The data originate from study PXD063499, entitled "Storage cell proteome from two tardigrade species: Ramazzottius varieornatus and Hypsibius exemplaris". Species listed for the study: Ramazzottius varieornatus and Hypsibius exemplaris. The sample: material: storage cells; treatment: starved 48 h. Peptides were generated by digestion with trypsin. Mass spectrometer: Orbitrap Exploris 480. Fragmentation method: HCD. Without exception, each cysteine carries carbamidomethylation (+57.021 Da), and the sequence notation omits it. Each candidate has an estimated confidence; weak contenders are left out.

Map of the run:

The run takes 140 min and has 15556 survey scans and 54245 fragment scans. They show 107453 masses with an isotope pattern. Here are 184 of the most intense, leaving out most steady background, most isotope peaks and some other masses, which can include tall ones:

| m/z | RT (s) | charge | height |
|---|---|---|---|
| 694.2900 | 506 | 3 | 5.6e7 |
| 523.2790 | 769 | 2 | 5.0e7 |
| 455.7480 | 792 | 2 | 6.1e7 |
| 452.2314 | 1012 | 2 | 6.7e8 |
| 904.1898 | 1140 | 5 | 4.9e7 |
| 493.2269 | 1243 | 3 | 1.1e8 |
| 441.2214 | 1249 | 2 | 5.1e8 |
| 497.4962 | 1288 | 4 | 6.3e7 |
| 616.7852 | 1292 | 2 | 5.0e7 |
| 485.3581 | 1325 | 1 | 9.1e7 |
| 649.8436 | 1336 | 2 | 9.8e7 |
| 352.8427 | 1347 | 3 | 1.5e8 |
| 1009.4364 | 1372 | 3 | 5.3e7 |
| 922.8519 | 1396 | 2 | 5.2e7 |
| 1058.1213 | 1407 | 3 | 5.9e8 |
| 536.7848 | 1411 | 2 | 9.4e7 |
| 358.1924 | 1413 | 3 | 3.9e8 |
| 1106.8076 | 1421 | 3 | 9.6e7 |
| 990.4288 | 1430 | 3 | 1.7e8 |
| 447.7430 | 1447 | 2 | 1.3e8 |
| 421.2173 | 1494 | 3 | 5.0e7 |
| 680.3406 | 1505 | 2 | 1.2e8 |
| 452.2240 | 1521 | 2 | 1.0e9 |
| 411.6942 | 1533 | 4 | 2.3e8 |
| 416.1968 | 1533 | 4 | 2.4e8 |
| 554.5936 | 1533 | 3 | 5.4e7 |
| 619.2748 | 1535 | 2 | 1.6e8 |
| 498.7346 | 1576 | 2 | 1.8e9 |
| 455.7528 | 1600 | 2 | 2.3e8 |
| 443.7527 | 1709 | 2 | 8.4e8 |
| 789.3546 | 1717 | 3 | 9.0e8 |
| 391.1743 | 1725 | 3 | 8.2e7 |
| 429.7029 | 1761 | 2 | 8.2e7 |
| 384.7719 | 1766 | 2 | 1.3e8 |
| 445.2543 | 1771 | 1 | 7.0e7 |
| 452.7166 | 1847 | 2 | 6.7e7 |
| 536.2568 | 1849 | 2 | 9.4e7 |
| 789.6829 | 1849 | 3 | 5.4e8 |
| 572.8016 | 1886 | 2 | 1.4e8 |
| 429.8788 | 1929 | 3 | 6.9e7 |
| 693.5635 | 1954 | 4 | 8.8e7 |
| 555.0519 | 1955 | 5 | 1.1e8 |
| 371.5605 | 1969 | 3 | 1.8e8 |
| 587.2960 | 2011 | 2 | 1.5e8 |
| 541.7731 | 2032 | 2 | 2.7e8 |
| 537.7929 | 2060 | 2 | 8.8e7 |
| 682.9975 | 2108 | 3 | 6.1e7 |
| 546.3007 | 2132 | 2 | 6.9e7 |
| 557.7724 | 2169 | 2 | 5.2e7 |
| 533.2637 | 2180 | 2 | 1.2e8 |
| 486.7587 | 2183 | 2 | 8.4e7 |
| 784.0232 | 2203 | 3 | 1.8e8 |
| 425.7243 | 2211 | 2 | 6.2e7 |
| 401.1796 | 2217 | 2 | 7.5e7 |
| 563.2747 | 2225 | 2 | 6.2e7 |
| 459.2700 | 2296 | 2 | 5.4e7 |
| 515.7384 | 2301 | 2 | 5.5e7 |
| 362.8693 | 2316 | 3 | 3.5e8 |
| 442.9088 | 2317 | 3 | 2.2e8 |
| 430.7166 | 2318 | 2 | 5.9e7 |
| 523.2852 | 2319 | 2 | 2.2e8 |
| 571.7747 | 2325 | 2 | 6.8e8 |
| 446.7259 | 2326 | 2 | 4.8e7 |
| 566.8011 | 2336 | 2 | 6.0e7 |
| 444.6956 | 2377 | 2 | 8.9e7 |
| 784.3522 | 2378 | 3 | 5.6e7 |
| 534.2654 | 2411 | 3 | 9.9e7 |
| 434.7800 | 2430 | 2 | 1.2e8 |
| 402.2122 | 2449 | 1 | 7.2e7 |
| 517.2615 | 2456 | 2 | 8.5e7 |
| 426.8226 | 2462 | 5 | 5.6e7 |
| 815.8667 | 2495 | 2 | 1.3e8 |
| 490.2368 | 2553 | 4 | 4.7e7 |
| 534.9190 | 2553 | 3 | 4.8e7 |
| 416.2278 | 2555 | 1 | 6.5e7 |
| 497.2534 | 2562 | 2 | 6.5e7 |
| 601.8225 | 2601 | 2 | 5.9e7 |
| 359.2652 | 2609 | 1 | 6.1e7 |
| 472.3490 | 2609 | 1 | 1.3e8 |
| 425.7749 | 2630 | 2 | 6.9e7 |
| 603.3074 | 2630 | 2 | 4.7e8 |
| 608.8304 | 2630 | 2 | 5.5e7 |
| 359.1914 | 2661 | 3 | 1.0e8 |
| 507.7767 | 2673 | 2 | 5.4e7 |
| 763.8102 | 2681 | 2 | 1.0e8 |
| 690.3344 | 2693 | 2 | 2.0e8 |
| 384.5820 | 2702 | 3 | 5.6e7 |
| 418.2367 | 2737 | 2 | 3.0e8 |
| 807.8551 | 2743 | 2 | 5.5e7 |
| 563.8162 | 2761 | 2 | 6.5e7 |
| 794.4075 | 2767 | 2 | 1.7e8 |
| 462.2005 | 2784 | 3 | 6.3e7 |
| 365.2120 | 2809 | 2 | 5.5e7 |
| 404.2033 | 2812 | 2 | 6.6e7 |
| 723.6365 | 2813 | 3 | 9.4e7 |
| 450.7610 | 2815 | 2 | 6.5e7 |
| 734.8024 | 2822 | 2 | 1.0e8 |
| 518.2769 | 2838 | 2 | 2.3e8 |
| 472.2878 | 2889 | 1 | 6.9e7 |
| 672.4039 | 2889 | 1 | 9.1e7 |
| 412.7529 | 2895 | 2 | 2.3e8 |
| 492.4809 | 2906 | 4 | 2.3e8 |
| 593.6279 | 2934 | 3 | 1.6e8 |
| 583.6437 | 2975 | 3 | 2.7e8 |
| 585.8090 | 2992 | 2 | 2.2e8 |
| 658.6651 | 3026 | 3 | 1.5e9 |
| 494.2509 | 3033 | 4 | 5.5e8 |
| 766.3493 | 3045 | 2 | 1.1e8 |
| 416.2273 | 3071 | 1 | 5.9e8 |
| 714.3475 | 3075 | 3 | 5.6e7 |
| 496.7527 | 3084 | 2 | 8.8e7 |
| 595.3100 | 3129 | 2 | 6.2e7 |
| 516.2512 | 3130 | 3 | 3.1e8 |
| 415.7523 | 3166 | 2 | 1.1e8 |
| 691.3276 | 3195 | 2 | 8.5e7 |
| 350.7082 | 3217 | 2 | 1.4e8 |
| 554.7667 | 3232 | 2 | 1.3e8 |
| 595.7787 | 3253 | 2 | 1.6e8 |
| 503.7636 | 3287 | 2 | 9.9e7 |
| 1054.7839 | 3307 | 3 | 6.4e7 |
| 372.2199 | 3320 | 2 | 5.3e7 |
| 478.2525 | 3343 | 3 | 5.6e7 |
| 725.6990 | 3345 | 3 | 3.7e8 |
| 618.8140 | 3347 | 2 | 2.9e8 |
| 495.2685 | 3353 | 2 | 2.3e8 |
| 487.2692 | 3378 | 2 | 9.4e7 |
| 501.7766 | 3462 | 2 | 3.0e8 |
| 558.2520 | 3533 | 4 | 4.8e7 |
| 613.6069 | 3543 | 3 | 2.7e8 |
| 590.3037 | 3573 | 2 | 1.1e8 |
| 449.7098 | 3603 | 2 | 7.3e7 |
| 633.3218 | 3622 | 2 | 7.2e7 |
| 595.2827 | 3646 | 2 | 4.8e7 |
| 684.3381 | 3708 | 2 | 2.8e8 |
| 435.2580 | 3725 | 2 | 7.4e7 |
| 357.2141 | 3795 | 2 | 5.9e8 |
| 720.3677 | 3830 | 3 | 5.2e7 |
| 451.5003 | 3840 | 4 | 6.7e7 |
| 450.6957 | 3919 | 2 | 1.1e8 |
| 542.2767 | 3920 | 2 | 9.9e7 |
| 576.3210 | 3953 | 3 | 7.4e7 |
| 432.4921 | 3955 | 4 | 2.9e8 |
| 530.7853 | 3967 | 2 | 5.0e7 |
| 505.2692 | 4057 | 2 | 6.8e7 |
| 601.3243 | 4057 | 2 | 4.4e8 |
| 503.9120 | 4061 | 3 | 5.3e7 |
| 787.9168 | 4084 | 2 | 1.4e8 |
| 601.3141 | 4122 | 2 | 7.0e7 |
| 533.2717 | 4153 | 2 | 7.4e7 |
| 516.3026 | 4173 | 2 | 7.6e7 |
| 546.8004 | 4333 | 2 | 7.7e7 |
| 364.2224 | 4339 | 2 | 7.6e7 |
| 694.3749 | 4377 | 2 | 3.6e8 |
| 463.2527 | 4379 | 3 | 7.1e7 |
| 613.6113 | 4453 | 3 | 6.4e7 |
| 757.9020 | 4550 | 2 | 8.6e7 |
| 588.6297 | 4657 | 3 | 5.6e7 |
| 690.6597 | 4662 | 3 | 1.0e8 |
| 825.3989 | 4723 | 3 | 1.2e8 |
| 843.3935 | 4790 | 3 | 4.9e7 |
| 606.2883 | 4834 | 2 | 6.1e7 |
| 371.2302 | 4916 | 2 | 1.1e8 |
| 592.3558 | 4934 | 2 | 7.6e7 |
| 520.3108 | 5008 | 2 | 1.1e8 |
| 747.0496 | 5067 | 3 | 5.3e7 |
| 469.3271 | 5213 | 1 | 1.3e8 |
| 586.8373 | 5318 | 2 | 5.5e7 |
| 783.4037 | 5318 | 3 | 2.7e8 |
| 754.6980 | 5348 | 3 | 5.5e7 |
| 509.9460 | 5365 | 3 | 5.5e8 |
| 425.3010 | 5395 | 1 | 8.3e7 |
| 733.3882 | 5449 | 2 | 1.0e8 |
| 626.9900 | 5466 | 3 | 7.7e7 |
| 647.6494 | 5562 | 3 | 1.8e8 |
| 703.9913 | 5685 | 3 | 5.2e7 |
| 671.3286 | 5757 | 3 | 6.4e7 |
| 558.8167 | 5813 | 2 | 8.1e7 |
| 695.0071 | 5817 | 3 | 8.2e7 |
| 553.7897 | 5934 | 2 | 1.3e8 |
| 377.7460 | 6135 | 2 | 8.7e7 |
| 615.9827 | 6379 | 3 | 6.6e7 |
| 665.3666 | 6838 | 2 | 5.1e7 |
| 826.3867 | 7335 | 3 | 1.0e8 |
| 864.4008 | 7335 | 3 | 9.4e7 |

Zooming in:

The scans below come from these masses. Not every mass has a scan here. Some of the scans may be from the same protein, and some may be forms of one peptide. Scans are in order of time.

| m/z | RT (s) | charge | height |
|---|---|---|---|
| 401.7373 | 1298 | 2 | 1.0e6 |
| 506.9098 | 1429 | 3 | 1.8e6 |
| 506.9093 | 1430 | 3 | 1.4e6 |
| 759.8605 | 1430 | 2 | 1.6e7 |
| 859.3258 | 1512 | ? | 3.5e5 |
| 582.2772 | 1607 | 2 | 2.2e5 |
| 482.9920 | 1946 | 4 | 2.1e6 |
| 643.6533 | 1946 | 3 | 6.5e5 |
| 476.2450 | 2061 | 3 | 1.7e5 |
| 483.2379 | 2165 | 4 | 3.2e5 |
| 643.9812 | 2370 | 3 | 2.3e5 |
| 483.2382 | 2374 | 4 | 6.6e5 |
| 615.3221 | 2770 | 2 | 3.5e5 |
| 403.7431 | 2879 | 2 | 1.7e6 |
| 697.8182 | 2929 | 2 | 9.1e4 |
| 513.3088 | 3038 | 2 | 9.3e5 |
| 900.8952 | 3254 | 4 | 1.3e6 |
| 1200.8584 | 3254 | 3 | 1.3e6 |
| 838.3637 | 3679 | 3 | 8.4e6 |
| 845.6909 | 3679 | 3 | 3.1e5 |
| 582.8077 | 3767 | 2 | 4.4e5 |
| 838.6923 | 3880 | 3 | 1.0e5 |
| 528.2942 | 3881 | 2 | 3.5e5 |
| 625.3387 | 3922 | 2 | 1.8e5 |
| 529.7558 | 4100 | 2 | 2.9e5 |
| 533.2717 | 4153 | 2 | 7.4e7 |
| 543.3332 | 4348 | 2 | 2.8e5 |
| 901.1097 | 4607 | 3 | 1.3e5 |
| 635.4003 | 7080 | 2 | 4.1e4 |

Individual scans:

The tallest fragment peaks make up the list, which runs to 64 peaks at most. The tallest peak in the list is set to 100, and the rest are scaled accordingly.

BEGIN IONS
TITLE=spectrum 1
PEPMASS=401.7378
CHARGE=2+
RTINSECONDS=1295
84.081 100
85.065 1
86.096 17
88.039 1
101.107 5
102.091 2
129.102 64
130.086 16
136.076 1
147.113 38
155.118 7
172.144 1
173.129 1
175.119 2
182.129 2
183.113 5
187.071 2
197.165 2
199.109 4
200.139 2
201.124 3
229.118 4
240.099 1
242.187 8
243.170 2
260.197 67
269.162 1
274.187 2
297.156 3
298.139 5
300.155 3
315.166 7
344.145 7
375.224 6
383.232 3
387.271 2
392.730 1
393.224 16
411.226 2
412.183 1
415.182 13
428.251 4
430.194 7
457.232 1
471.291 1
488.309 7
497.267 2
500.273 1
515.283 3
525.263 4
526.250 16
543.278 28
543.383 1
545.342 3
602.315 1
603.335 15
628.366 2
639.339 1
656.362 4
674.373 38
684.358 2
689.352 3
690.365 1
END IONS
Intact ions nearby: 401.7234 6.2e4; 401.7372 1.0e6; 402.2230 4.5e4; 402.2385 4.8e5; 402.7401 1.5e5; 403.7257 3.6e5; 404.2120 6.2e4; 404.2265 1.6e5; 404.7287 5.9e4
Interpreted peaks: y1 +K at 147.11, y2 +L at 260.20, y3 +D at 375.22, y4 +I at 488.31, y5 +D at 603.34, y6 +A at 674.37, b2 +KA at 200.14, b3 +D at 315.17, b4 +I at 428.25, b5 +D at 543.28, b6 +L at 656.36, y1-H2O at 129.10, y1-NH3 at 130.09, y2-H2O at 242.19, y2-NH3 at 243.17, b2-H2O at 182.13, b2-NH3 at 183.11, b3-H2O at 297.16, b3-NH3 at 298.14, b4-NH3 at 411.23, b5-H2O at 525.26, b5-NH3 at 526.25, b6-NH3 at 639.34, a1 at 101.11, a2 at 172.14, a5 at 515.28, a6 at 628.37, prec-H2O 2+ at 392.73, prec-NH3 2+ at 393.22, internal AD at 187.07, internal DI-CO at 201.12, internal DI at 229.12, internal ADI at 300.16, internal DID at 344.15, internal ADID at 415.18, internal DIDL at 457.23, imm K-NH3 at 84.08, imm L/I at 86.10, imm D at 88.04
Putative IDs: {"KADIDLK": 0.99}
Source protein: Small ribosomal subunit protein uS13 (RvY_07609-1, A0A1D1V5E8)

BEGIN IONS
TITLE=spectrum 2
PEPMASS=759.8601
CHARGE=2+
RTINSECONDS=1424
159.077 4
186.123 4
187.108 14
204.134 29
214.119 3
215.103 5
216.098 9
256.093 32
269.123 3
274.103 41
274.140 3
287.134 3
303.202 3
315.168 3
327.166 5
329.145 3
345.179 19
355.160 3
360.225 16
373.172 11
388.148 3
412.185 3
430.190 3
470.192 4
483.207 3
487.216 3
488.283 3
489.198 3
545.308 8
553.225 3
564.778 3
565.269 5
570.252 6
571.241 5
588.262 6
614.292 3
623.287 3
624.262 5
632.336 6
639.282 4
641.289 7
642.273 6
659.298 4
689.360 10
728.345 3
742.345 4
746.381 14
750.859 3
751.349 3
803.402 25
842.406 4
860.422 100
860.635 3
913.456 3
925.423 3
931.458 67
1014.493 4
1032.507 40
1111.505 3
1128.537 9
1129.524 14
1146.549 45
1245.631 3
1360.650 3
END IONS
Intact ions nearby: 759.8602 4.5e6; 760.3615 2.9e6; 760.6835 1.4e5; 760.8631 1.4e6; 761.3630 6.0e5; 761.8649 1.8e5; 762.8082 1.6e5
Interpreted peaks: y2 +GK at 204.13, y3 +V at 303.20, y4 +G at 360.23, y5 +Q at 488.28, y6 +G at 545.31, y7 +S at 632.34, y8 +G at 689.36, y9 +G at 746.38, y10 +G at 803.40, y11 +G at 860.42, y12 +A at 931.46, y13 +T at 1032.51, y14 +N at 1146.55, y15 +V at 1245.63, y16 +D at 1360.65, b2 +GT at 159.08, b3 +D at 274.10, b4 +V at 373.17, b5 +N at 487.22, b6 +T at 588.26, b7 +A at 659.30, y2-H2O at 186.12, y2-NH3 at 187.11, y11-H2O at 842.41, y12-H2O at 913.46, y13-H2O at 1014.49, y14-H2O at 1128.54, y14-NH3 at 1129.52, y14-H2O 2+ at 564.78, y14-NH3 2+ at 565.27, b3-H2O at 256.09, b4-H2O at 355.16, b5-NH3 at 470.19, b6-H2O at 570.25, b6-NH3 at 571.24, b7-H2O at 641.29, b7-NH3 at 642.27, a4 at 345.18, prec-H2O 2+ at 750.86, prec-NH3 2+ at 751.35, internal VN at 214.12, internal DV at 215.10, internal NT at 216.10, internal NTA-H2O at 269.12, internal NTA at 287.13, internal VNT at 315.17, internal DVN at 329.15, internal TDVN at 430.19
Putative IDs: {"GTDVNTAGGGGSGQGVGK": 0.99}
Source protein: Uncharacterized protein (RvY_18232, A0A1D1W6Q1)

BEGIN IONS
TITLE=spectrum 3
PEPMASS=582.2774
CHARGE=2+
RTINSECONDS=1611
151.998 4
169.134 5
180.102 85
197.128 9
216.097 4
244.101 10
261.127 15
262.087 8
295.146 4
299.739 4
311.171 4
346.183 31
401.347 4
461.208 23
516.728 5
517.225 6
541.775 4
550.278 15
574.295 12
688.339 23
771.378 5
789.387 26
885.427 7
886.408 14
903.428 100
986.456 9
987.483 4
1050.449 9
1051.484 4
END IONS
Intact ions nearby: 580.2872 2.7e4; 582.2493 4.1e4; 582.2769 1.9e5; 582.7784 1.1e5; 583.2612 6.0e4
Interpreted peaks: y3 +GNR at 346.18, y4 +D at 461.21, y5 +I at 574.30, y6 +N at 688.34, y7 +T at 789.39, y8 +N at 903.43, y9 +M(+15.99) at 1050.45, b2 +IM(+15.99) at 261.13, y7-H2O at 771.38, y8-H2O at 885.43, y8-NH3 at 886.41, y9-H2O 2+ at 516.73, y9-NH3 2+ at 517.23, b2-CH4SO at 197.13, b3-CH4SO at 311.17, prec-CH4SO 2+ at 550.28, internal NT at 216.10, internal M(+15.99)N at 262.09
Putative IDs: {"IM(+15.99)NTNIDGNR": 0.99}
Source protein: Small ribosomal subunit protein uS13 (RvY_07609-1, A0A1D1V5E8)

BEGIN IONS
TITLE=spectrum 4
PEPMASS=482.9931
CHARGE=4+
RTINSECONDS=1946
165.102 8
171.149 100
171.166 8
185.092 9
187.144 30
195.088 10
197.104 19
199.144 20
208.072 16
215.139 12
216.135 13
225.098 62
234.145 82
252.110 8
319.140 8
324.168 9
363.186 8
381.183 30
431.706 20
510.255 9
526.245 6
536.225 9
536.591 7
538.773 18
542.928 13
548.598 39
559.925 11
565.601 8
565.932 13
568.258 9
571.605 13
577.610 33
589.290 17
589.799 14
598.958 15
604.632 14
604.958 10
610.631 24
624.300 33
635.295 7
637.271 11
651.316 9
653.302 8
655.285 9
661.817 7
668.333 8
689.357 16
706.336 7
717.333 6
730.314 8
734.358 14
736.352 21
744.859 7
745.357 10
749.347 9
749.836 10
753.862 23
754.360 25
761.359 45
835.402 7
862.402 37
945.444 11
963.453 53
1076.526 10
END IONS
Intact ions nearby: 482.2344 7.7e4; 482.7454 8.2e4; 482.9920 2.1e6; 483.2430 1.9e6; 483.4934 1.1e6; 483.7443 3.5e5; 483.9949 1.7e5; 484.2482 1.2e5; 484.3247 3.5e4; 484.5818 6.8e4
Interpreted peaks: y2 +SK at 234.15, y3 +E at 363.19, y4 +F at 510.26, y5 +N at 624.30, y6 +H at 761.36, y6 2+ at 381.18, y7 +T at 862.40, y7 2+ at 431.71, y8 +T at 963.45, y9 +L at 1076.53, y9 2+ at 538.77, y10 2+ +T at 589.29, y12 2+ +GT at 668.33, y14 2+ +GN at 753.86, y15 3+ +H at 548.60, y16 3+ +S at 577.61, y17 3+ +V at 610.63, b2 +VV at 199.14, b7 at 651.32, y2-H2O at 216.14, y8-H2O at 945.44, y14-H2O 2+ at 744.86, y14-NH3 2+ at 745.36, b8-H2O at 734.36, b9-H2O at 835.40, a2 at 171.15, internal TL-CO at 187.14, internal HG at 195.09, internal SH-CO at 197.10, internal TL at 215.14, internal SH at 225.10, internal HN at 252.11, internal VSH at 324.17, y14 2+ 13C at 754.36
Putative IDs: {"VVSHGNGTTLTTHNFESK": 0.99}
Source protein: Nose resistant-to-fluoxetine protein N-terminal domain-containing protein (RvY_00971-1, A0A1D1UFK8)

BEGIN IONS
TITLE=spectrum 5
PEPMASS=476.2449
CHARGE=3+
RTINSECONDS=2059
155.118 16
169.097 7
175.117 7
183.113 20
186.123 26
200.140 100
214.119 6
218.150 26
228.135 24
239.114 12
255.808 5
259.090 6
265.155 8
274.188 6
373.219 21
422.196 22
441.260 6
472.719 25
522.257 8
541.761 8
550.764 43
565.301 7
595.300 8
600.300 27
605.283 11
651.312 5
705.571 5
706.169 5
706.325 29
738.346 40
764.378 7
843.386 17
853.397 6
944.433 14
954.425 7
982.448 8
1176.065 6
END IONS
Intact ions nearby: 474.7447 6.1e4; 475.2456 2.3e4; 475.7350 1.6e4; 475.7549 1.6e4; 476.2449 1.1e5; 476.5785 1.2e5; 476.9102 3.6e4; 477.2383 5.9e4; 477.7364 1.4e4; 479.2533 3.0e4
Interpreted peaks: y2 +AK at 218.15, y5 +EEE at 605.28, y6 +T at 706.33, y7 +H at 843.39, y7 2+ at 422.20, y8 +T at 944.43, y8 2+ at 472.72, y9 2+ +V at 522.26, y10 2+ +G at 550.76, y11 2+ +V at 600.30, b2 +NL at 228.14, y10-H2O 2+ at 541.76, a2 at 200.14, internal TH at 239.11
Putative IDs: {"NLVGVTHTEEEAK": 0.99}
Source protein: Cytochrome c domain-containing protein (RvY_07680-1, A0A1D1VCH4)

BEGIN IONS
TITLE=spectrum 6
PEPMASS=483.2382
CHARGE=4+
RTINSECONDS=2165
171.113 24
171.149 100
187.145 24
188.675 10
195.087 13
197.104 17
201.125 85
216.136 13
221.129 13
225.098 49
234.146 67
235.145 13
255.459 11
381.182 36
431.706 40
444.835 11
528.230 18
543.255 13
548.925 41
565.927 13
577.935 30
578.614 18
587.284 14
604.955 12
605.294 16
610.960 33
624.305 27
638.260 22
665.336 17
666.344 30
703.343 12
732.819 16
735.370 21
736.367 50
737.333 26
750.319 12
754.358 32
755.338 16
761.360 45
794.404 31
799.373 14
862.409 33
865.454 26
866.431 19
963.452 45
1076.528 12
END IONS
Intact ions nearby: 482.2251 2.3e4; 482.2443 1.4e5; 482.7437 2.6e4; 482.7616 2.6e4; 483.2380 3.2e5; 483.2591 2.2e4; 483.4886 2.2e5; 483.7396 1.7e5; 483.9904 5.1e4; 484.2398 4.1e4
Against scan 4, the neutral mass is about 0.98 Da heavier. Shared peaks include that scan's y2, y5, y6, y6 2+, y7, y7 2+, y8 and y9. Moved by the same mass, divided by the ion's charge: scan 4's y14 2+ to 754.36, y15 3+ to 548.93, y16 3+ to 577.94, y17 3+ to 610.96.
Interpreted peaks: y2 +SK at 234.15, y5 +NFE at 624.31, y6 +H at 761.36, y6 2+ at 381.18, y7 +T at 862.41, y7 2+ at 431.71, y8 +T at 963.45, y9 +L at 1076.53, y14 2+ at 754.36, y15 3+ +H at 548.93, y16 3+ +S at 577.94, y17 3+ +V at 610.96, y2-H2O at 216.14, a2 at 171.15, internal HG at 195.09, internal SH-CO at 197.10, internal SH at 225.10
Putative IDs: {"VVSHGN(+0.98)GTTLTTHNFESK": 0.90}
Source protein: Nose resistant-to-fluoxetine protein N-terminal domain-containing protein (RvY_00971-1, A0A1D1UFK8)

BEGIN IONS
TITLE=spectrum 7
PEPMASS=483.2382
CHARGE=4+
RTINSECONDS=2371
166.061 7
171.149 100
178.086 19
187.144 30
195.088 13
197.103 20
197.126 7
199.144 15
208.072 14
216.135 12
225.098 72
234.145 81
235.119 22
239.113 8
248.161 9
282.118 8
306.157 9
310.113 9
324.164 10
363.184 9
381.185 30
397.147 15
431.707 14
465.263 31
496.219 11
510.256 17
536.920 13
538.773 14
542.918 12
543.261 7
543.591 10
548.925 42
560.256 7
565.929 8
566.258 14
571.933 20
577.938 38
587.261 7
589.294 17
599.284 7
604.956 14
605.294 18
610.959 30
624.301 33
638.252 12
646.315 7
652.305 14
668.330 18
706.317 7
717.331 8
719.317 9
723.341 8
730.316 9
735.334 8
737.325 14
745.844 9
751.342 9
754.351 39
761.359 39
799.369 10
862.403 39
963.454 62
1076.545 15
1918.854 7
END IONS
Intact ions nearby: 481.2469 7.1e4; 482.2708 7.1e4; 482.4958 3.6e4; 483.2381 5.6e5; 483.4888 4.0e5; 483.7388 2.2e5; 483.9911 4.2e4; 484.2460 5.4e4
The same precursor as scan 6, but 3 min later. The peaks in common include that scan's y7, y7 2+, y8, y9, y14 2+, y15 3+, y16 3+ and y17 3+.
Interpreted peaks: y2 +SK at 234.15, y3 +E at 363.18, y4 +F at 510.26, y5 +N at 624.30, y6 +H at 761.36, y6 2+ at 381.19, y7 +T at 862.40, y7 2+ at 431.71, y8 +T at 963.45, y9 +L at 1076.55, y9 2+ at 538.77, y10 2+ +T at 589.29, y12 2+ +GT at 668.33, y14 2+ +GN(+0.98) at 754.35, y15 3+ +H at 548.93, y16 3+ +S at 577.94, y17 3+ +V at 610.96, b2 +VV at 199.14, b7 at 652.31, y2-H2O at 216.14, y13-NH3 2+ at 717.33, y14-NH3 2+ at 745.84, b8-H2O at 735.33, a2 at 171.15, internal HG at 195.09, internal SH-CO at 197.10, internal SH at 225.10, internal TH at 239.11, internal SHG at 282.12, internal VSH-H2O at 306.16, internal HGN(+0.98) at 310.11, internal VSH at 324.16, internal SHGN(+0.98) at 397.15
Putative IDs: {"VVSHGN(+0.98)GTTLTTHNFESK": 0.95}
Source protein: Nose resistant-to-fluoxetine protein N-terminal domain-containing protein (RvY_00971-1, A0A1D1UFK8)

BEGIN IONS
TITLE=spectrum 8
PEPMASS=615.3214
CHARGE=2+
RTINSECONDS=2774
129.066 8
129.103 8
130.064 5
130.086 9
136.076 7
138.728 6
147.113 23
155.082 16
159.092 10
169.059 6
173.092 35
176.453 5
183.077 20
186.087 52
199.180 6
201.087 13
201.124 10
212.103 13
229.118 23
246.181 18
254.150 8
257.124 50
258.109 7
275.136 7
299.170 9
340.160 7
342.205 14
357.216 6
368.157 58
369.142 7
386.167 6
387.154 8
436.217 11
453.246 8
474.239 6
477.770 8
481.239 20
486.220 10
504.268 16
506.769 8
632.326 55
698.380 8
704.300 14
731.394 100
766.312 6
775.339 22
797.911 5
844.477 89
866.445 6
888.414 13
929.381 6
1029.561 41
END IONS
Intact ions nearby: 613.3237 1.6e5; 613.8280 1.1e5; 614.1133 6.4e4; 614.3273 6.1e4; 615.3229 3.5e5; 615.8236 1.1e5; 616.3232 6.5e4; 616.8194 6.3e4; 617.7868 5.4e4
Interpreted peaks: y1 +K at 147.11, y2 +V at 246.18, y4 +EE at 504.27, y5 +Q at 632.33, y6 +V at 731.39, y7 +L at 844.48, y9 +GQ at 1029.56, b2 +EA at 201.09, b3 +G at 258.11, b4 +Q at 386.17, y1-H2O at 129.10, y1-NH3 at 130.09, y3-H2O at 357.22, y8-H2O 2+ at 477.77, y9-NH3 2+ at 506.77, b2-H2O at 183.08, b4-H2O at 368.16, b4-NH3 at 369.14, b5-H2O at 481.24, a2 at 173.09, internal AG at 129.07, internal GQ at 186.09, internal EV-CO at 201.12, internal EV at 229.12, internal AGQ at 257.12, internal GQL at 299.17, internal QEE at 387.15, internal VQEE at 486.22
Putative IDs: {"EAGQLVQEEVK": 0.99}
Source protein: Signal recognition particle subunit SRP68 (RvY_19242-1, A0A1D1W8S7)

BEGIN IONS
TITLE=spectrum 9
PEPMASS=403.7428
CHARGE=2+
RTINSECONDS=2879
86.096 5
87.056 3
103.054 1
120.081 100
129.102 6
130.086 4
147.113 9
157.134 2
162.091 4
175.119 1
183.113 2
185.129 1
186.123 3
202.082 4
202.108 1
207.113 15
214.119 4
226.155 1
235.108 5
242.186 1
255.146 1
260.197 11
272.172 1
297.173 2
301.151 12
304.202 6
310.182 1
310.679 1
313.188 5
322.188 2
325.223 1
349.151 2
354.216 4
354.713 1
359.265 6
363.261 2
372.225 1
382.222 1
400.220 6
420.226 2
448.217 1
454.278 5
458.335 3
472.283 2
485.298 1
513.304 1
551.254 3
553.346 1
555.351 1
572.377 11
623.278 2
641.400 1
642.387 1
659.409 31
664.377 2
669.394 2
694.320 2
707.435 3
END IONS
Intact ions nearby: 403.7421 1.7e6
Interpreted peaks: y1 +K at 147.11, y2 +L at 260.20, y3 +V at 359.27, y4 +V at 458.34, y5 +N at 572.38, y6 +S at 659.41, b2 +FS at 235.11, b3 +N at 349.15, b4 +V at 448.22, y1-H2O at 129.10, y1-NH3 at 130.09, y2-H2O at 242.19, y5-NH3 at 555.35, y6-H2O at 641.40, y6-NH3 at 642.39, a2 at 207.11, a4 at 420.23, internal NV-CO at 186.12, internal SN at 202.08, internal NV at 214.12, internal SNV at 301.15, internal NVV at 313.19, internal SNVV at 400.22, imm L/I at 86.10, imm N at 87.06, imm F at 120.08
Putative IDs: {"FSNVVLK": 0.99}
Source protein: Small ribosomal subunit protein uS13 (RvY_07609-1, A0A1D1V5E8)

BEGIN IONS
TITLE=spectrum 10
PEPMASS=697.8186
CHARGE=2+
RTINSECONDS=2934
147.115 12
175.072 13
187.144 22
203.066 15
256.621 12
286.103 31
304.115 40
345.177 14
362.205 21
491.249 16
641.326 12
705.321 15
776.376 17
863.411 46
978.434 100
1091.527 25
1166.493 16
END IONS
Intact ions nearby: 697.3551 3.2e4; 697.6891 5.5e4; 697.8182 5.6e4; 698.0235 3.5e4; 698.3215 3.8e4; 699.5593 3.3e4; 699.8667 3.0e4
Interpreted peaks: y1 +K at 147.12, y3 +NT at 362.21, y4 +E at 491.25, y7 +GDL at 776.38, y8 +S at 863.41, y9 +D at 978.43, y10 +L at 1091.53, b2 +SD at 203.07, b3 +T at 304.12, y3-NH3 at 345.18, b3-H2O at 286.10, a2 at 175.07
Putative IDs: {"SDTLDSGDLENTK": 0.99}
Source protein: Class II aldolase/adducin N-terminal domain-containing protein (RvY_04238-1, A0A1D1V085)

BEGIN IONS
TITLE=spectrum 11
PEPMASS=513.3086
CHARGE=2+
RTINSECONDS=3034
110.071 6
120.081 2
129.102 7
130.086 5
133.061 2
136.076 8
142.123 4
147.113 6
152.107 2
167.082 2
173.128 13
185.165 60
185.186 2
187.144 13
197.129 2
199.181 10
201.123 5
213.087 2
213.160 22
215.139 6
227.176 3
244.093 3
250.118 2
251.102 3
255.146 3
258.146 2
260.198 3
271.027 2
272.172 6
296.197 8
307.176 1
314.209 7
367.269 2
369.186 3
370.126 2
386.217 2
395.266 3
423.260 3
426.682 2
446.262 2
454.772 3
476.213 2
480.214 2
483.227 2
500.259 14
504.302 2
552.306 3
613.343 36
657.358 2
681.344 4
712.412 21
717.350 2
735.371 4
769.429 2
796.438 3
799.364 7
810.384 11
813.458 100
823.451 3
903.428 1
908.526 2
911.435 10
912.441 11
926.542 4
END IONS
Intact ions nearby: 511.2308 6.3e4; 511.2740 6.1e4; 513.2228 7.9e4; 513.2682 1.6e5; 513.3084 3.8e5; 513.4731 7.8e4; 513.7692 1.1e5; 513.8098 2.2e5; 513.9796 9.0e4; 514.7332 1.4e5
Interpreted peaks: y2 +PR at 272.17, y3 +N at 386.22, y4 +N at 500.26, y5 +L at 613.34, y5 2+ at 307.18, y6 +V at 712.41, y7 +T at 813.46, y8 +I at 926.54, b2 +VI at 213.16, b3 +T at 314.21, y2-NH3 at 255.15, y3-NH3 at 369.19, y4-NH3 at 483.23, y7-NH3 at 796.44, y8-H2O at 908.53, y8-H2O 2+ at 454.77, b3-H2O at 296.20, b4-H2O at 395.27, a2 at 185.17, prec-H2O 2+ at 504.30, internal TV-CO at 173.13, internal IT-CO at 187.14, internal IT-H2O at 197.13, internal TV at 201.12, internal IT at 215.14
Putative IDs: {"VITVLNNPR": 0.99}
Source protein: Small ribosomal subunit protein uS13 (RvY_07609-1, A0A1D1V5E8)

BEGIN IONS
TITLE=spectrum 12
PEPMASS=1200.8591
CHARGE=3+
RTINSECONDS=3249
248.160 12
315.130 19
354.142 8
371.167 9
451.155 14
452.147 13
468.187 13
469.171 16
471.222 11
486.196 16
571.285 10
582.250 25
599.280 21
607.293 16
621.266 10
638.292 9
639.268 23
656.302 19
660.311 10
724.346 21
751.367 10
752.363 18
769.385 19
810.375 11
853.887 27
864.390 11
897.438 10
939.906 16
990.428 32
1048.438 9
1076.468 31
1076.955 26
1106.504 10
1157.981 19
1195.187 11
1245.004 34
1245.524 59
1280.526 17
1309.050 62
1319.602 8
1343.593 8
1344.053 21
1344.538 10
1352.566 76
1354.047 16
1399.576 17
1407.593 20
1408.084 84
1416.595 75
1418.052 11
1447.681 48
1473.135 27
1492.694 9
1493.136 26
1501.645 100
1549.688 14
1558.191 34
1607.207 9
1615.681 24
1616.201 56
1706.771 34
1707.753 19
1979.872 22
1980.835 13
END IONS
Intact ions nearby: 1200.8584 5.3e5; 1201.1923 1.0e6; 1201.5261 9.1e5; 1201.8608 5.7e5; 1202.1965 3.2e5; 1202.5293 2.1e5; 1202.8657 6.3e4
Interpreted peaks: y2 +TK at 248.16, y5 +TEE at 607.29, y8 +GAE at 864.39, y11 +GGQ at 1106.50, y13 +GR at 1319.60, y13 2+ at 660.31, y15 +GA at 1447.68, y15 2+ at 724.35, y17 2+ +GD at 810.38, y18 +S at 1706.77, y18 2+ at 853.89, y20 2+ +GD at 939.91, y21 +T at 1979.87, y21 2+ at 990.43, y23 2+ +GD at 1076.47, y24 2+ +Y at 1157.98, y26 2+ +SS at 1245.00, y27 2+ +A at 1280.53, y28 2+ +G at 1309.05, y29 2+ +S at 1352.57, y30 2+ +Q at 1416.60, y31 2+ +I at 1473.14, y32 2+ +G at 1501.65, y33 2+ +L at 1558.19, y34 2+ +D at 1615.68, b4 at 371.17, b5 +D at 486.20, b6 +L at 599.28, b7 +G at 656.30, b8 +I at 769.39, b9 +Q at 897.44, y29-NH3 2+ at 1344.05, y30-H2O 2+ at 1407.59, y30-NH3 2+ at 1408.08, y32-NH3 2+ at 1493.14, y33-NH3 2+ at 1549.69, y34-NH3 2+ at 1607.21, b4-NH3 at 354.14, b5-H2O at 468.19, b5-NH3 at 469.17, b6-NH3 at 582.25, b7-H2O at 638.29, b7-NH3 at 639.27, b8-H2O at 751.37, b8-NH3 at 752.36, a6 at 571.29, prec-NH3 3+ at 1195.19, internal AQD at 315.13
Putative IDs: {"GNAQDLGIQSGASSYGDTGDSGDGAGRGGQGAETEETK": 0.99}
Source protein: Uncharacterized protein (RvY_18232, A0A1D1W6Q1)

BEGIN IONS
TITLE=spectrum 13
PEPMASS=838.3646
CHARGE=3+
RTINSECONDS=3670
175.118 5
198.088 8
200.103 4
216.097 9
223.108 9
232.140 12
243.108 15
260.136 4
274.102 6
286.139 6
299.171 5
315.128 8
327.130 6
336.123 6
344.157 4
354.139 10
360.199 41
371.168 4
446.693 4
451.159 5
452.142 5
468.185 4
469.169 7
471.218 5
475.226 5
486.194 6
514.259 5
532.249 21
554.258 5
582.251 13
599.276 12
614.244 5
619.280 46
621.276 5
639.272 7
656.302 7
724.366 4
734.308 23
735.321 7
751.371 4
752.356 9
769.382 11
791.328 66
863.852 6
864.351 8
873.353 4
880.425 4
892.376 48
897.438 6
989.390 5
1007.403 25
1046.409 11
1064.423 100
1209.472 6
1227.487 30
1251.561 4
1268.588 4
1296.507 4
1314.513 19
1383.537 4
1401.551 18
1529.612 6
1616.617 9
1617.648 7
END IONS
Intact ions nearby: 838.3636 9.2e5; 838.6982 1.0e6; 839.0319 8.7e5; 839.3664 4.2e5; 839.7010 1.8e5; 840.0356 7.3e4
Against scan 12, the neutral mass is about 1087.48 Da lighter. Recurring here: that scan's b4, b5, b6, b7, b8 and b9. Shifted by that mass, divided by the ion's charge: that scan's y15 to 360.20 (y4 here), y18 to 619.28 (y7 here), y21 to 892.38 (y10 here), y21 2+ to 446.69 (y10 2+ here), y24 2+ to 614.24 (y13 2+ here).
Interpreted peaks: y1 +R at 175.12, y2 +G at 232.14, y4 +GA at 360.20, y5 +D at 475.23, y6 +G at 532.25, y7 +S at 619.28, y8 +D at 734.31, y9 +G at 791.33, y10 +T at 892.38, y10 2+ at 446.69, y11 +D at 1007.40, y12 +G at 1064.42, y13 +Y at 1227.49, y13 2+ at 614.24, y14 +S at 1314.51, y15 +S at 1401.55, y17 +GA at 1529.61, b3 +GNA at 243.11, b4 +Q at 371.17, b5 +D at 486.19, b6 +L at 599.28, b7 +G at 656.30, b8 +I at 769.38, b9 +Q at 897.44, y11-H2O at 989.39, y12-H2O at 1046.41, y13-H2O at 1209.47, y14-H2O at 1296.51, y15-H2O at 1383.54, y19-H2O 2+ at 863.85, b4-NH3 at 354.14, b5-H2O at 468.19, b5-NH3 at 469.17, b6-NH3 at 582.25, b7-NH3 at 639.27, b8-H2O at 751.37, b8-NH3 at 752.36, b9-NH3 at 880.43, b14-H2O at 1268.59, internal QS-H2O at 198.09, internal AQ at 200.10, internal QS at 216.10, internal GDT at 274.10, internal DLG at 286.14, internal GIQ at 299.17, internal AQD at 315.13, internal QSGA at 344.16, y19-H2O 2+ 13C at 864.35
Putative IDs: {"GNAQDLGIQSGASSYGDTGDSGDGAGR": 0.99}
Source protein: Uncharacterized protein (RvY_18232, A0A1D1W6Q1)

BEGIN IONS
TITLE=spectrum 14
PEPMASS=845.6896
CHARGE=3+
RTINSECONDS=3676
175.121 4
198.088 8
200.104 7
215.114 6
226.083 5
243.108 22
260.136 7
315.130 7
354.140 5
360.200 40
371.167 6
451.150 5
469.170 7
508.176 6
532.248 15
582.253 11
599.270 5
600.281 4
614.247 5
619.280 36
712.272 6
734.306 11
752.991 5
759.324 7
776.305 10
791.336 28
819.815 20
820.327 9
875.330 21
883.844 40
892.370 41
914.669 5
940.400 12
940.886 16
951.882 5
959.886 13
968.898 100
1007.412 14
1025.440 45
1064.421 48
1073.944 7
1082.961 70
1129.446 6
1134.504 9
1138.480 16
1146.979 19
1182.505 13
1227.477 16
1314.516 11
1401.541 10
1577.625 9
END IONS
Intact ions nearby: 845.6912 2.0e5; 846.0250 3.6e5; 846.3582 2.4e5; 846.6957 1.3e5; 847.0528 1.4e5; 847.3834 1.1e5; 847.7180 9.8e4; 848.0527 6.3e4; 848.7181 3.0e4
Interpreted peaks: none
Putative IDs: no peptide assigned

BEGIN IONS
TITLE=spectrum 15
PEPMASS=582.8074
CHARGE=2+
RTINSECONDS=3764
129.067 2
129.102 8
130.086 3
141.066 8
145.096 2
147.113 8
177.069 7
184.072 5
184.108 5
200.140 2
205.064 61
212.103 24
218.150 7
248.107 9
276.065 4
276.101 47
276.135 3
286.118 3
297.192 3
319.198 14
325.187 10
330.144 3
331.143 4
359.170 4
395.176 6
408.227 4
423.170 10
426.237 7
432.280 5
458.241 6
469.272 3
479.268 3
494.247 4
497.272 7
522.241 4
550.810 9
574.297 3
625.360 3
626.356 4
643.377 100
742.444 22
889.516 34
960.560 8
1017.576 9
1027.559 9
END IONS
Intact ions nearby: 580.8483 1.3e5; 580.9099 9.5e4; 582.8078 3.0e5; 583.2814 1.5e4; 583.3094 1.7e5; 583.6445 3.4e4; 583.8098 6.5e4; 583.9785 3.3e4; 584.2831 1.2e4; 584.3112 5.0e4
Interpreted peaks: y1 +K at 147.11, y2 +A at 218.15, y3 +T at 319.20, y4 +I at 432.28, y6 +PN at 643.38, y7 +V at 742.44, y8 +F at 889.52, y9 +A at 960.56, y10 +G at 1017.58, b2 +M(+15.99)G at 205.06, b3 +A at 276.10, b4 +F at 423.17, b5 +V at 522.24, y1-H2O at 129.10, y1-NH3 at 130.09, y2-H2O at 200.14, y6-H2O at 625.36, y6-NH3 at 626.36, b2-CH4SO at 141.07, b3-CH4SO at 212.10, b4-CH4SO at 359.17, b5-CH4SO at 458.24, a2 at 177.07, a3 at 248.11, a4 at 395.18, prec-CH4SO 2+ at 550.81, prec-NH3 2+ at 574.30, internal GA at 129.07, internal GAF at 276.14, internal PNI at 325.19, internal PNIT at 426.24, internal PNITA at 497.27
Putative IDs: {"M(+15.99)GAFVPNITAK": 0.99}
Source protein: palmitoyl-protein hydrolase (RvY_10435-1, A0A1D1VEU5)

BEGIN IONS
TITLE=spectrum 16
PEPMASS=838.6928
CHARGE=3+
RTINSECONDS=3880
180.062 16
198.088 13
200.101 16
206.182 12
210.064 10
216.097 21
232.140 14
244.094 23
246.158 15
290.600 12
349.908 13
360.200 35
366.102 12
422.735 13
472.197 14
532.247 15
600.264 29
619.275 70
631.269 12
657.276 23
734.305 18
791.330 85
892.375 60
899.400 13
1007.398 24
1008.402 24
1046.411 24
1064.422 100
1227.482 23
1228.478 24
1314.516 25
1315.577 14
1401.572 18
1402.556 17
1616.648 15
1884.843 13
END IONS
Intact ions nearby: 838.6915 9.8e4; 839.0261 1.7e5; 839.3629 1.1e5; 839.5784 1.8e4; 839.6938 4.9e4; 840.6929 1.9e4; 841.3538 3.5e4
Relative to scan 13, the neutral mass is about 0.98 Da heavier. Shared peaks include that scan's y8, y9, y10, y11, y12, y13, y14 and y15. Shifted by that mass: that scan's b3 to 244.09, b6 to 600.26, b7 to 657.28.
Interpreted peaks: y2 +GR at 232.14, y4 +GA at 360.20, y6 +GD at 532.25, y7 +S at 619.28, y8 +D at 734.31, y9 +G at 791.33, y10 +T at 892.38, y11 +D at 1007.40, y12 +G at 1064.42, y13 +Y at 1227.48, y14 +S at 1314.52, y15 +S at 1401.57, y18 +SGA at 1616.65, b3 +GN(+0.98)A at 244.09, b6 +QDL at 600.26, b7 +G at 657.28, y12-H2O at 1046.41, a3 at 216.10, internal AQ at 200.10, y11 13C at 1008.40, y13 13C at 1228.48
Putative IDs: {"GN(+0.98)AQDLGIQSGASSYGDTGDSGDGAGR": 0.90}
Source protein: Uncharacterized protein (RvY_18232, A0A1D1W6Q1)

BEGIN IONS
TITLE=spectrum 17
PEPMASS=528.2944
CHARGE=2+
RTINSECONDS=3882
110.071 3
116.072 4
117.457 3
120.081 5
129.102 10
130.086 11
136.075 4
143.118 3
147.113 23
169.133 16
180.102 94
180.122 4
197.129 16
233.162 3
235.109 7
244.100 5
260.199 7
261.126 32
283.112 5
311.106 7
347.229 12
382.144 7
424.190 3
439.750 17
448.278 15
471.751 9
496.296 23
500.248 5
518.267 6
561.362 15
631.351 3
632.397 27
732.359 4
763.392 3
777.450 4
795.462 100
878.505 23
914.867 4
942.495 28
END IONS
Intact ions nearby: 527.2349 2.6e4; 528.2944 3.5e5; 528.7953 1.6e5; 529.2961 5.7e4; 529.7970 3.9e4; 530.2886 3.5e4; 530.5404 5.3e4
Interpreted peaks: y1 +K at 147.11, y2 +I at 260.20, y3 +S at 347.23, y4 +T at 448.28, y5 +L at 561.36, y6 +A at 632.40, y7 +Y at 795.46, y8 +M(+15.99) at 942.50, y8 2+ at 471.75, b2 +IM(+15.99) at 261.13, b3 +Y at 424.19, y1-H2O at 129.10, y1-NH3 at 130.09, y7-H2O at 777.45, y8-CH4SO at 878.51, y8-CH4SO 2+ at 439.75, b2-CH4SO at 197.13, prec-CH4SO 2+ at 496.30, internal YA at 235.11, internal M(+15.99)Y-CO at 283.11, internal M(+15.99)Y at 311.11, internal M(+15.99)YA at 382.14, imm Y at 136.08
Putative IDs: {"IM(+15.99)YALTSIK": 0.99}
Source protein: Small ribosomal subunit protein uS13 (RvY_07609-1, A0A1D1V5E8)

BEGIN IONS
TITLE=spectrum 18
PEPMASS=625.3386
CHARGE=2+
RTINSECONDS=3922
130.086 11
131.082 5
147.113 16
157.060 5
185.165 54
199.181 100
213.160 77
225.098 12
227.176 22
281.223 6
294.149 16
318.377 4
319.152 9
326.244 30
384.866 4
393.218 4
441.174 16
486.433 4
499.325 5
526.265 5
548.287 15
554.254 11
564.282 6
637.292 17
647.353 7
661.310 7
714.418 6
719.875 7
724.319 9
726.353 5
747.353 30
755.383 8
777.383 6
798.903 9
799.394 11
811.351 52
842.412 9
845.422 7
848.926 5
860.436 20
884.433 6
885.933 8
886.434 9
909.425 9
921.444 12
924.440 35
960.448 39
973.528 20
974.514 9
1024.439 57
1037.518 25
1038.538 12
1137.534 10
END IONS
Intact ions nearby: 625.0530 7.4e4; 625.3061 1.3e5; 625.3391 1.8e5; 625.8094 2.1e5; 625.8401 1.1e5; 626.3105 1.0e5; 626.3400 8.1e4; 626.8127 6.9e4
Interpreted peaks: y1 +K at 147.11, y2 +M(+15.99) at 294.15, y3 +V at 393.22, y5 +DE at 637.29, y6 +S at 724.32, y7 +S at 811.35, y8 +I at 924.44, y9 +L at 1037.52, b2 +VL at 213.16, b3 +L at 326.24, y1-NH3 at 130.09, y7-CH4SO at 747.35, y8-CH4SO at 860.44, a2 at 185.17
Putative IDs: {"VLLISSDEVM(+15.99)K": 0.99}
Source protein: Signal recognition particle subunit SRP68 (RvY_19242-1, A0A1D1W8S7)

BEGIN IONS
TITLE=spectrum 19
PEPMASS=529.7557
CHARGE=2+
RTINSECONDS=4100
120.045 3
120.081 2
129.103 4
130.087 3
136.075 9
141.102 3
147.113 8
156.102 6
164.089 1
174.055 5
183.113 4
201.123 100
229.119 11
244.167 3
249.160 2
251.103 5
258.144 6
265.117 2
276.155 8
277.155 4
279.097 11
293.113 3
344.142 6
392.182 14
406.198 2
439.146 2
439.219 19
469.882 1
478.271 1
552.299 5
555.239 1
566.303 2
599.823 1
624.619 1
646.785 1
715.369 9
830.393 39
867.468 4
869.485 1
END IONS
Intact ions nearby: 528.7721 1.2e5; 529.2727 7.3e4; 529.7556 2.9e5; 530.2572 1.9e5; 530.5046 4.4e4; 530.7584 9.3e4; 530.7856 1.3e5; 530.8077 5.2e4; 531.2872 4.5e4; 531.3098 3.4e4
Interpreted peaks: y1 +K at 147.11, y2 +E at 276.16, y3 +Y at 439.22, y4 +I at 552.30, y5 +Y at 715.37, y6 +D at 830.39, b2 +DI at 229.12, b3 +D at 344.14, y1-H2O at 129.10, y1-NH3 at 130.09, y2-H2O at 258.14, a2 at 201.12, internal YI-CO at 249.16, internal DY-CO at 251.10, internal YE-CO at 265.12, internal YI at 277.16, internal DY at 279.10, internal YE at 293.11, internal IDY at 392.18, internal IYE at 406.20, imm Y at 136.08
Putative IDs: {"DIDYIYEK": 0.99}
Source protein: Nose resistant-to-fluoxetine protein N-terminal domain-containing protein (RvY_00971-1, A0A1D1UFK8)

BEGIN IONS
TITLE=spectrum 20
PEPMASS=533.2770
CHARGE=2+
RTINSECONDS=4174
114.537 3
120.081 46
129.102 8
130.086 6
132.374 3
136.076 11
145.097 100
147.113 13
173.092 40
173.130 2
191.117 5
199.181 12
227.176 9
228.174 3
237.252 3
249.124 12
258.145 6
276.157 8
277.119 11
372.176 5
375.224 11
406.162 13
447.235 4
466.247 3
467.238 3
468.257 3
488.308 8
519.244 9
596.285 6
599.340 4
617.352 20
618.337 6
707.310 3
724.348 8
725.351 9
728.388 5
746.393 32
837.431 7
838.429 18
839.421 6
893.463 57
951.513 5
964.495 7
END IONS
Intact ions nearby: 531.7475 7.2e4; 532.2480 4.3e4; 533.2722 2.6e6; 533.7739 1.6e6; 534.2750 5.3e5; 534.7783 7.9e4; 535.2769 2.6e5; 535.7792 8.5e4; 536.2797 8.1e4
Interpreted peaks: y1 +K at 147.11, y2 +E at 276.16, y3 +V at 375.22, y4 +L at 488.31, y5 +E at 617.35, y6 +E at 746.39, y7 +F at 893.46, y7 2+ at 447.24, y8 +A at 964.50, b2 +TA at 173.09, y1-H2O at 129.10, y1-NH3 at 130.09, y2-H2O at 258.15, y5-H2O at 599.34, y6-H2O at 728.39, a2 at 145.10, internal FE-CO at 249.12, internal FE at 277.12, internal EEL at 372.18, internal FEE at 406.16, internal FEEL at 519.24, imm F at 120.08
Putative IDs: {"TAFEELVEK": 0.99}
Source protein: small monomeric GTPase (RvY_10529, A0A1D1VF48)

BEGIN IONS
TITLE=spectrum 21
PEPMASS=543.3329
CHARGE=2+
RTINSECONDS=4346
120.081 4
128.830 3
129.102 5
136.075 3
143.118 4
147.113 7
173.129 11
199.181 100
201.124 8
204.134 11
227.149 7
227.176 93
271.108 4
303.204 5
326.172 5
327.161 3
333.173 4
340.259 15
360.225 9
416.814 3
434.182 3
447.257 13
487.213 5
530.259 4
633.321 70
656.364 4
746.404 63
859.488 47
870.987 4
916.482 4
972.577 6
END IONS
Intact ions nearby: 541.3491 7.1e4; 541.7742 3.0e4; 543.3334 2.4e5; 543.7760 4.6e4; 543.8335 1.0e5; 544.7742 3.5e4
Interpreted peaks: y1 +K at 147.11, y2 +G at 204.13, y3 +V at 303.20, y4 +G at 360.23, y5 +S at 447.26, y7 +GE at 633.32, y8 +I at 746.40, y9 +I at 859.49, y10 +L at 972.58, b2 +LL at 227.18, b3 +I at 340.26, y1-H2O at 129.10, a2 at 199.18
Putative IDs: {"LLIIGESGVGK": 0.45, "ILIIGESGVGK": 0.45}
These differ only by I and L, which have the same mass.
Source protein: small monomeric GTPase (RvY_10529, A0A1D1VF48)

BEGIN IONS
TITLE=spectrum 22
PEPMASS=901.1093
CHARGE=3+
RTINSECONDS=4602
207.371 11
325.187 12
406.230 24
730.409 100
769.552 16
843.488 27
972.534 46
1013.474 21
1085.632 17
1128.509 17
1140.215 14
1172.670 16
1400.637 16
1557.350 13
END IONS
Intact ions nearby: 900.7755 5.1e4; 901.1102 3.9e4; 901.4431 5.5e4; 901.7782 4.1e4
Interpreted peaks: y4 at 406.23, y7 +PQV at 730.41, y8 +L at 843.49, y9 +E at 972.53, y10 +L at 1085.63, y11 +S at 1172.67, b9 at 1013.47, internal PQV at 325.19
Putative IDs: {"YEEGNHAVLNGTDQSLELPQVTGTK with an M+1 precursor": 0.80, "YEEGNHAVLN(+0.98)GTDQSLELPQVTGTK": 0.05}
Deamidation and a 13C precursor both add about 1 Da.
Source protein: Nose resistant-to-fluoxetine protein N-terminal domain-containing protein (RvY_00971-1, A0A1D1UFK8)

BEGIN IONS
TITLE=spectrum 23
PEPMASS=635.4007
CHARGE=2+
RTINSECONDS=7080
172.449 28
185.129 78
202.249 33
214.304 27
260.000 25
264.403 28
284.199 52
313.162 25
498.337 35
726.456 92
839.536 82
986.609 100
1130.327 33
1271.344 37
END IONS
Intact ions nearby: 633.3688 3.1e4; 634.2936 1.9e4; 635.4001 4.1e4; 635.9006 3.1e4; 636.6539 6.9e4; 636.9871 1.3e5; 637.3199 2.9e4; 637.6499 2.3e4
Interpreted peaks: y4 at 498.34, y6 +EV at 726.46, y7 +I at 839.54, y8 +F at 986.61, b2 +LA at 185.13, b3 +V at 284.20
Putative IDs: {"LAVFIEVPLLR": 0.99}
Source protein: Nose resistant-to-fluoxetine protein N-terminal domain-containing protein (RvY_00971-1, A0A1D1UFK8)

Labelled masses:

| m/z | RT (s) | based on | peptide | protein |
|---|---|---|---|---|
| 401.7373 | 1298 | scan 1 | KADIDLK | Small ribosomal subunit protein uS13 (A0A1D1V5E8) |
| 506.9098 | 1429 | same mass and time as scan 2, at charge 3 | GTDVNTAGGGGSGQGVGK | Uncharacterized protein (A0A1D1W6Q1) |
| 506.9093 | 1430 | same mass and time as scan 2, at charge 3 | GTDVNTAGGGGSGQGVGK | Uncharacterized protein (A0A1D1W6Q1) |
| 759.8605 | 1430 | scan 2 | GTDVNTAGGGGSGQGVGK | Uncharacterized protein (A0A1D1W6Q1) |
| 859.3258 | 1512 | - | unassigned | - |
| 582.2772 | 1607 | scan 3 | IM(+15.99)NTNIDGNR | Small ribosomal subunit protein uS13 (A0A1D1V5E8) |
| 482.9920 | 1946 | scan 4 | VVSHGNGTTLTTHNFESK | Nose resistant-to-fluoxetine protein N-terminal domain-containing protein (A0A1D1UFK8) |
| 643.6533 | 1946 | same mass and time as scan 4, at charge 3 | VVSHGNGTTLTTHNFESK | Nose resistant-to-fluoxetine protein N-terminal domain-containing protein (A0A1D1UFK8) |
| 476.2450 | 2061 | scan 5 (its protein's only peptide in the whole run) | NLVGVTHTEEEAK | Cytochrome c domain-containing protein (A0A1D1VCH4) (rests on one peptide) |
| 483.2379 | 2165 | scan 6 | VVSHGN(+0.98)GTTLTTHNFESK | Nose resistant-to-fluoxetine protein N-terminal domain-containing protein (A0A1D1UFK8) |
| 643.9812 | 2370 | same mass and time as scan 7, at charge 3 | VVSHGN(+0.98)GTTLTTHNFESK | Nose resistant-to-fluoxetine protein N-terminal domain-containing protein (A0A1D1UFK8) |
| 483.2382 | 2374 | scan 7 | VVSHGN(+0.98)GTTLTTHNFESK | Nose resistant-to-fluoxetine protein N-terminal domain-containing protein (A0A1D1UFK8) |
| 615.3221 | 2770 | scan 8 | EAGQLVQEEVK | Signal recognition particle subunit SRP68 (A0A1D1W8S7) |
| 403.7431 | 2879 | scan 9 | FSNVVLK | Small ribosomal subunit protein uS13 (A0A1D1V5E8) |
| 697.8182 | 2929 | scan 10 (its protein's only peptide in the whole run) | SDTLDSGDLENTK | Class II aldolase/adducin N-terminal domain-containing protein (A0A1D1V085) (rests on one peptide) |
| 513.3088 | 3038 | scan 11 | VITVLNNPR | Small ribosomal subunit protein uS13 (A0A1D1V5E8) |
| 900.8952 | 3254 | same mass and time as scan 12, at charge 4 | GNAQDLGIQSGASSYGDTGDSGDGAGRGGQGAETEETK | Uncharacterized protein (A0A1D1W6Q1) |
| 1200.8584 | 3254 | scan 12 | GNAQDLGIQSGASSYGDTGDSGDGAGRGGQGAETEETK | Uncharacterized protein (A0A1D1W6Q1) |
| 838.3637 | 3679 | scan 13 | GNAQDLGIQSGASSYGDTGDSGDGAGR | Uncharacterized protein (A0A1D1W6Q1) |
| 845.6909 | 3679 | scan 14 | unassigned | - |
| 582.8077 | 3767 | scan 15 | M(+15.99)GAFVPNITAK | palmitoyl-protein hydrolase (A0A1D1VEU5) |
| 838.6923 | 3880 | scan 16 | GN(+0.98)AQDLGIQSGASSYGDTGDSGDGAGR | Uncharacterized protein (A0A1D1W6Q1) |
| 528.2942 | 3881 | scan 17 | IM(+15.99)YALTSIK | Small ribosomal subunit protein uS13 (A0A1D1V5E8) |
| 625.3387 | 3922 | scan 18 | VLLISSDEVM(+15.99)K | Signal recognition particle subunit SRP68 (A0A1D1W8S7) |
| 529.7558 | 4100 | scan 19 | DIDYIYEK | Nose resistant-to-fluoxetine protein N-terminal domain-containing protein (A0A1D1UFK8) |
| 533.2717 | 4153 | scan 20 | TAFEELVEK | small monomeric GTPase (A0A1D1VF48) |
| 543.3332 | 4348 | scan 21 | LLIIGESGVGK (I or L uncertain) | small monomeric GTPase (A0A1D1VF48) |
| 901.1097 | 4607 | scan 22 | YEEGNHAVLNGTDQSLELPQVTGTK with an M+1 precursor (uncertain) | Nose resistant-to-fluoxetine protein N-terminal domain-containing protein (A0A1D1UFK8) |
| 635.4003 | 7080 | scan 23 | LAVFIEVPLLR | Nose resistant-to-fluoxetine protein N-terminal domain-containing protein (A0A1D1UFK8) |

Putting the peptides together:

- Scans 1, 3, 9, 11 and 17: 5 peptides of Small ribosomal subunit protein uS13 (RvY_07609-1, A0A1D1V5E8). These scans cover residues 16-25, 27-35, 41-54 and 68-76 of its 155 residues.
- Scans 2, 12, 13 and 16: 3 peptides of Uncharacterized protein (RvY_18232, A0A1D1W6Q1). These scans cover residues 13-50 and 82-99 of its 105 residues.
- Scans 4, 6, 7, 19, 22 and 23: 4 peptides of Nose resistant-to-fluoxetine protein N-terminal domain-containing protein (RvY_00971-1, A0A1D1UFK8). These scans cover residues 224-266, 533-540 and 704-714 of its 724 residues.
- Scans 8 and 18: 2 peptides of Signal recognition particle subunit SRP68 (RvY_19242-1, A0A1D1W8S7). These scans cover residues 307-317 and 341-351 of its 613 residues.
- Scans 20 and 21: 2 peptides of small monomeric GTPase (RvY_10529, A0A1D1VF48). These scans cover residues 12-22 and 162-170 of its 237 residues.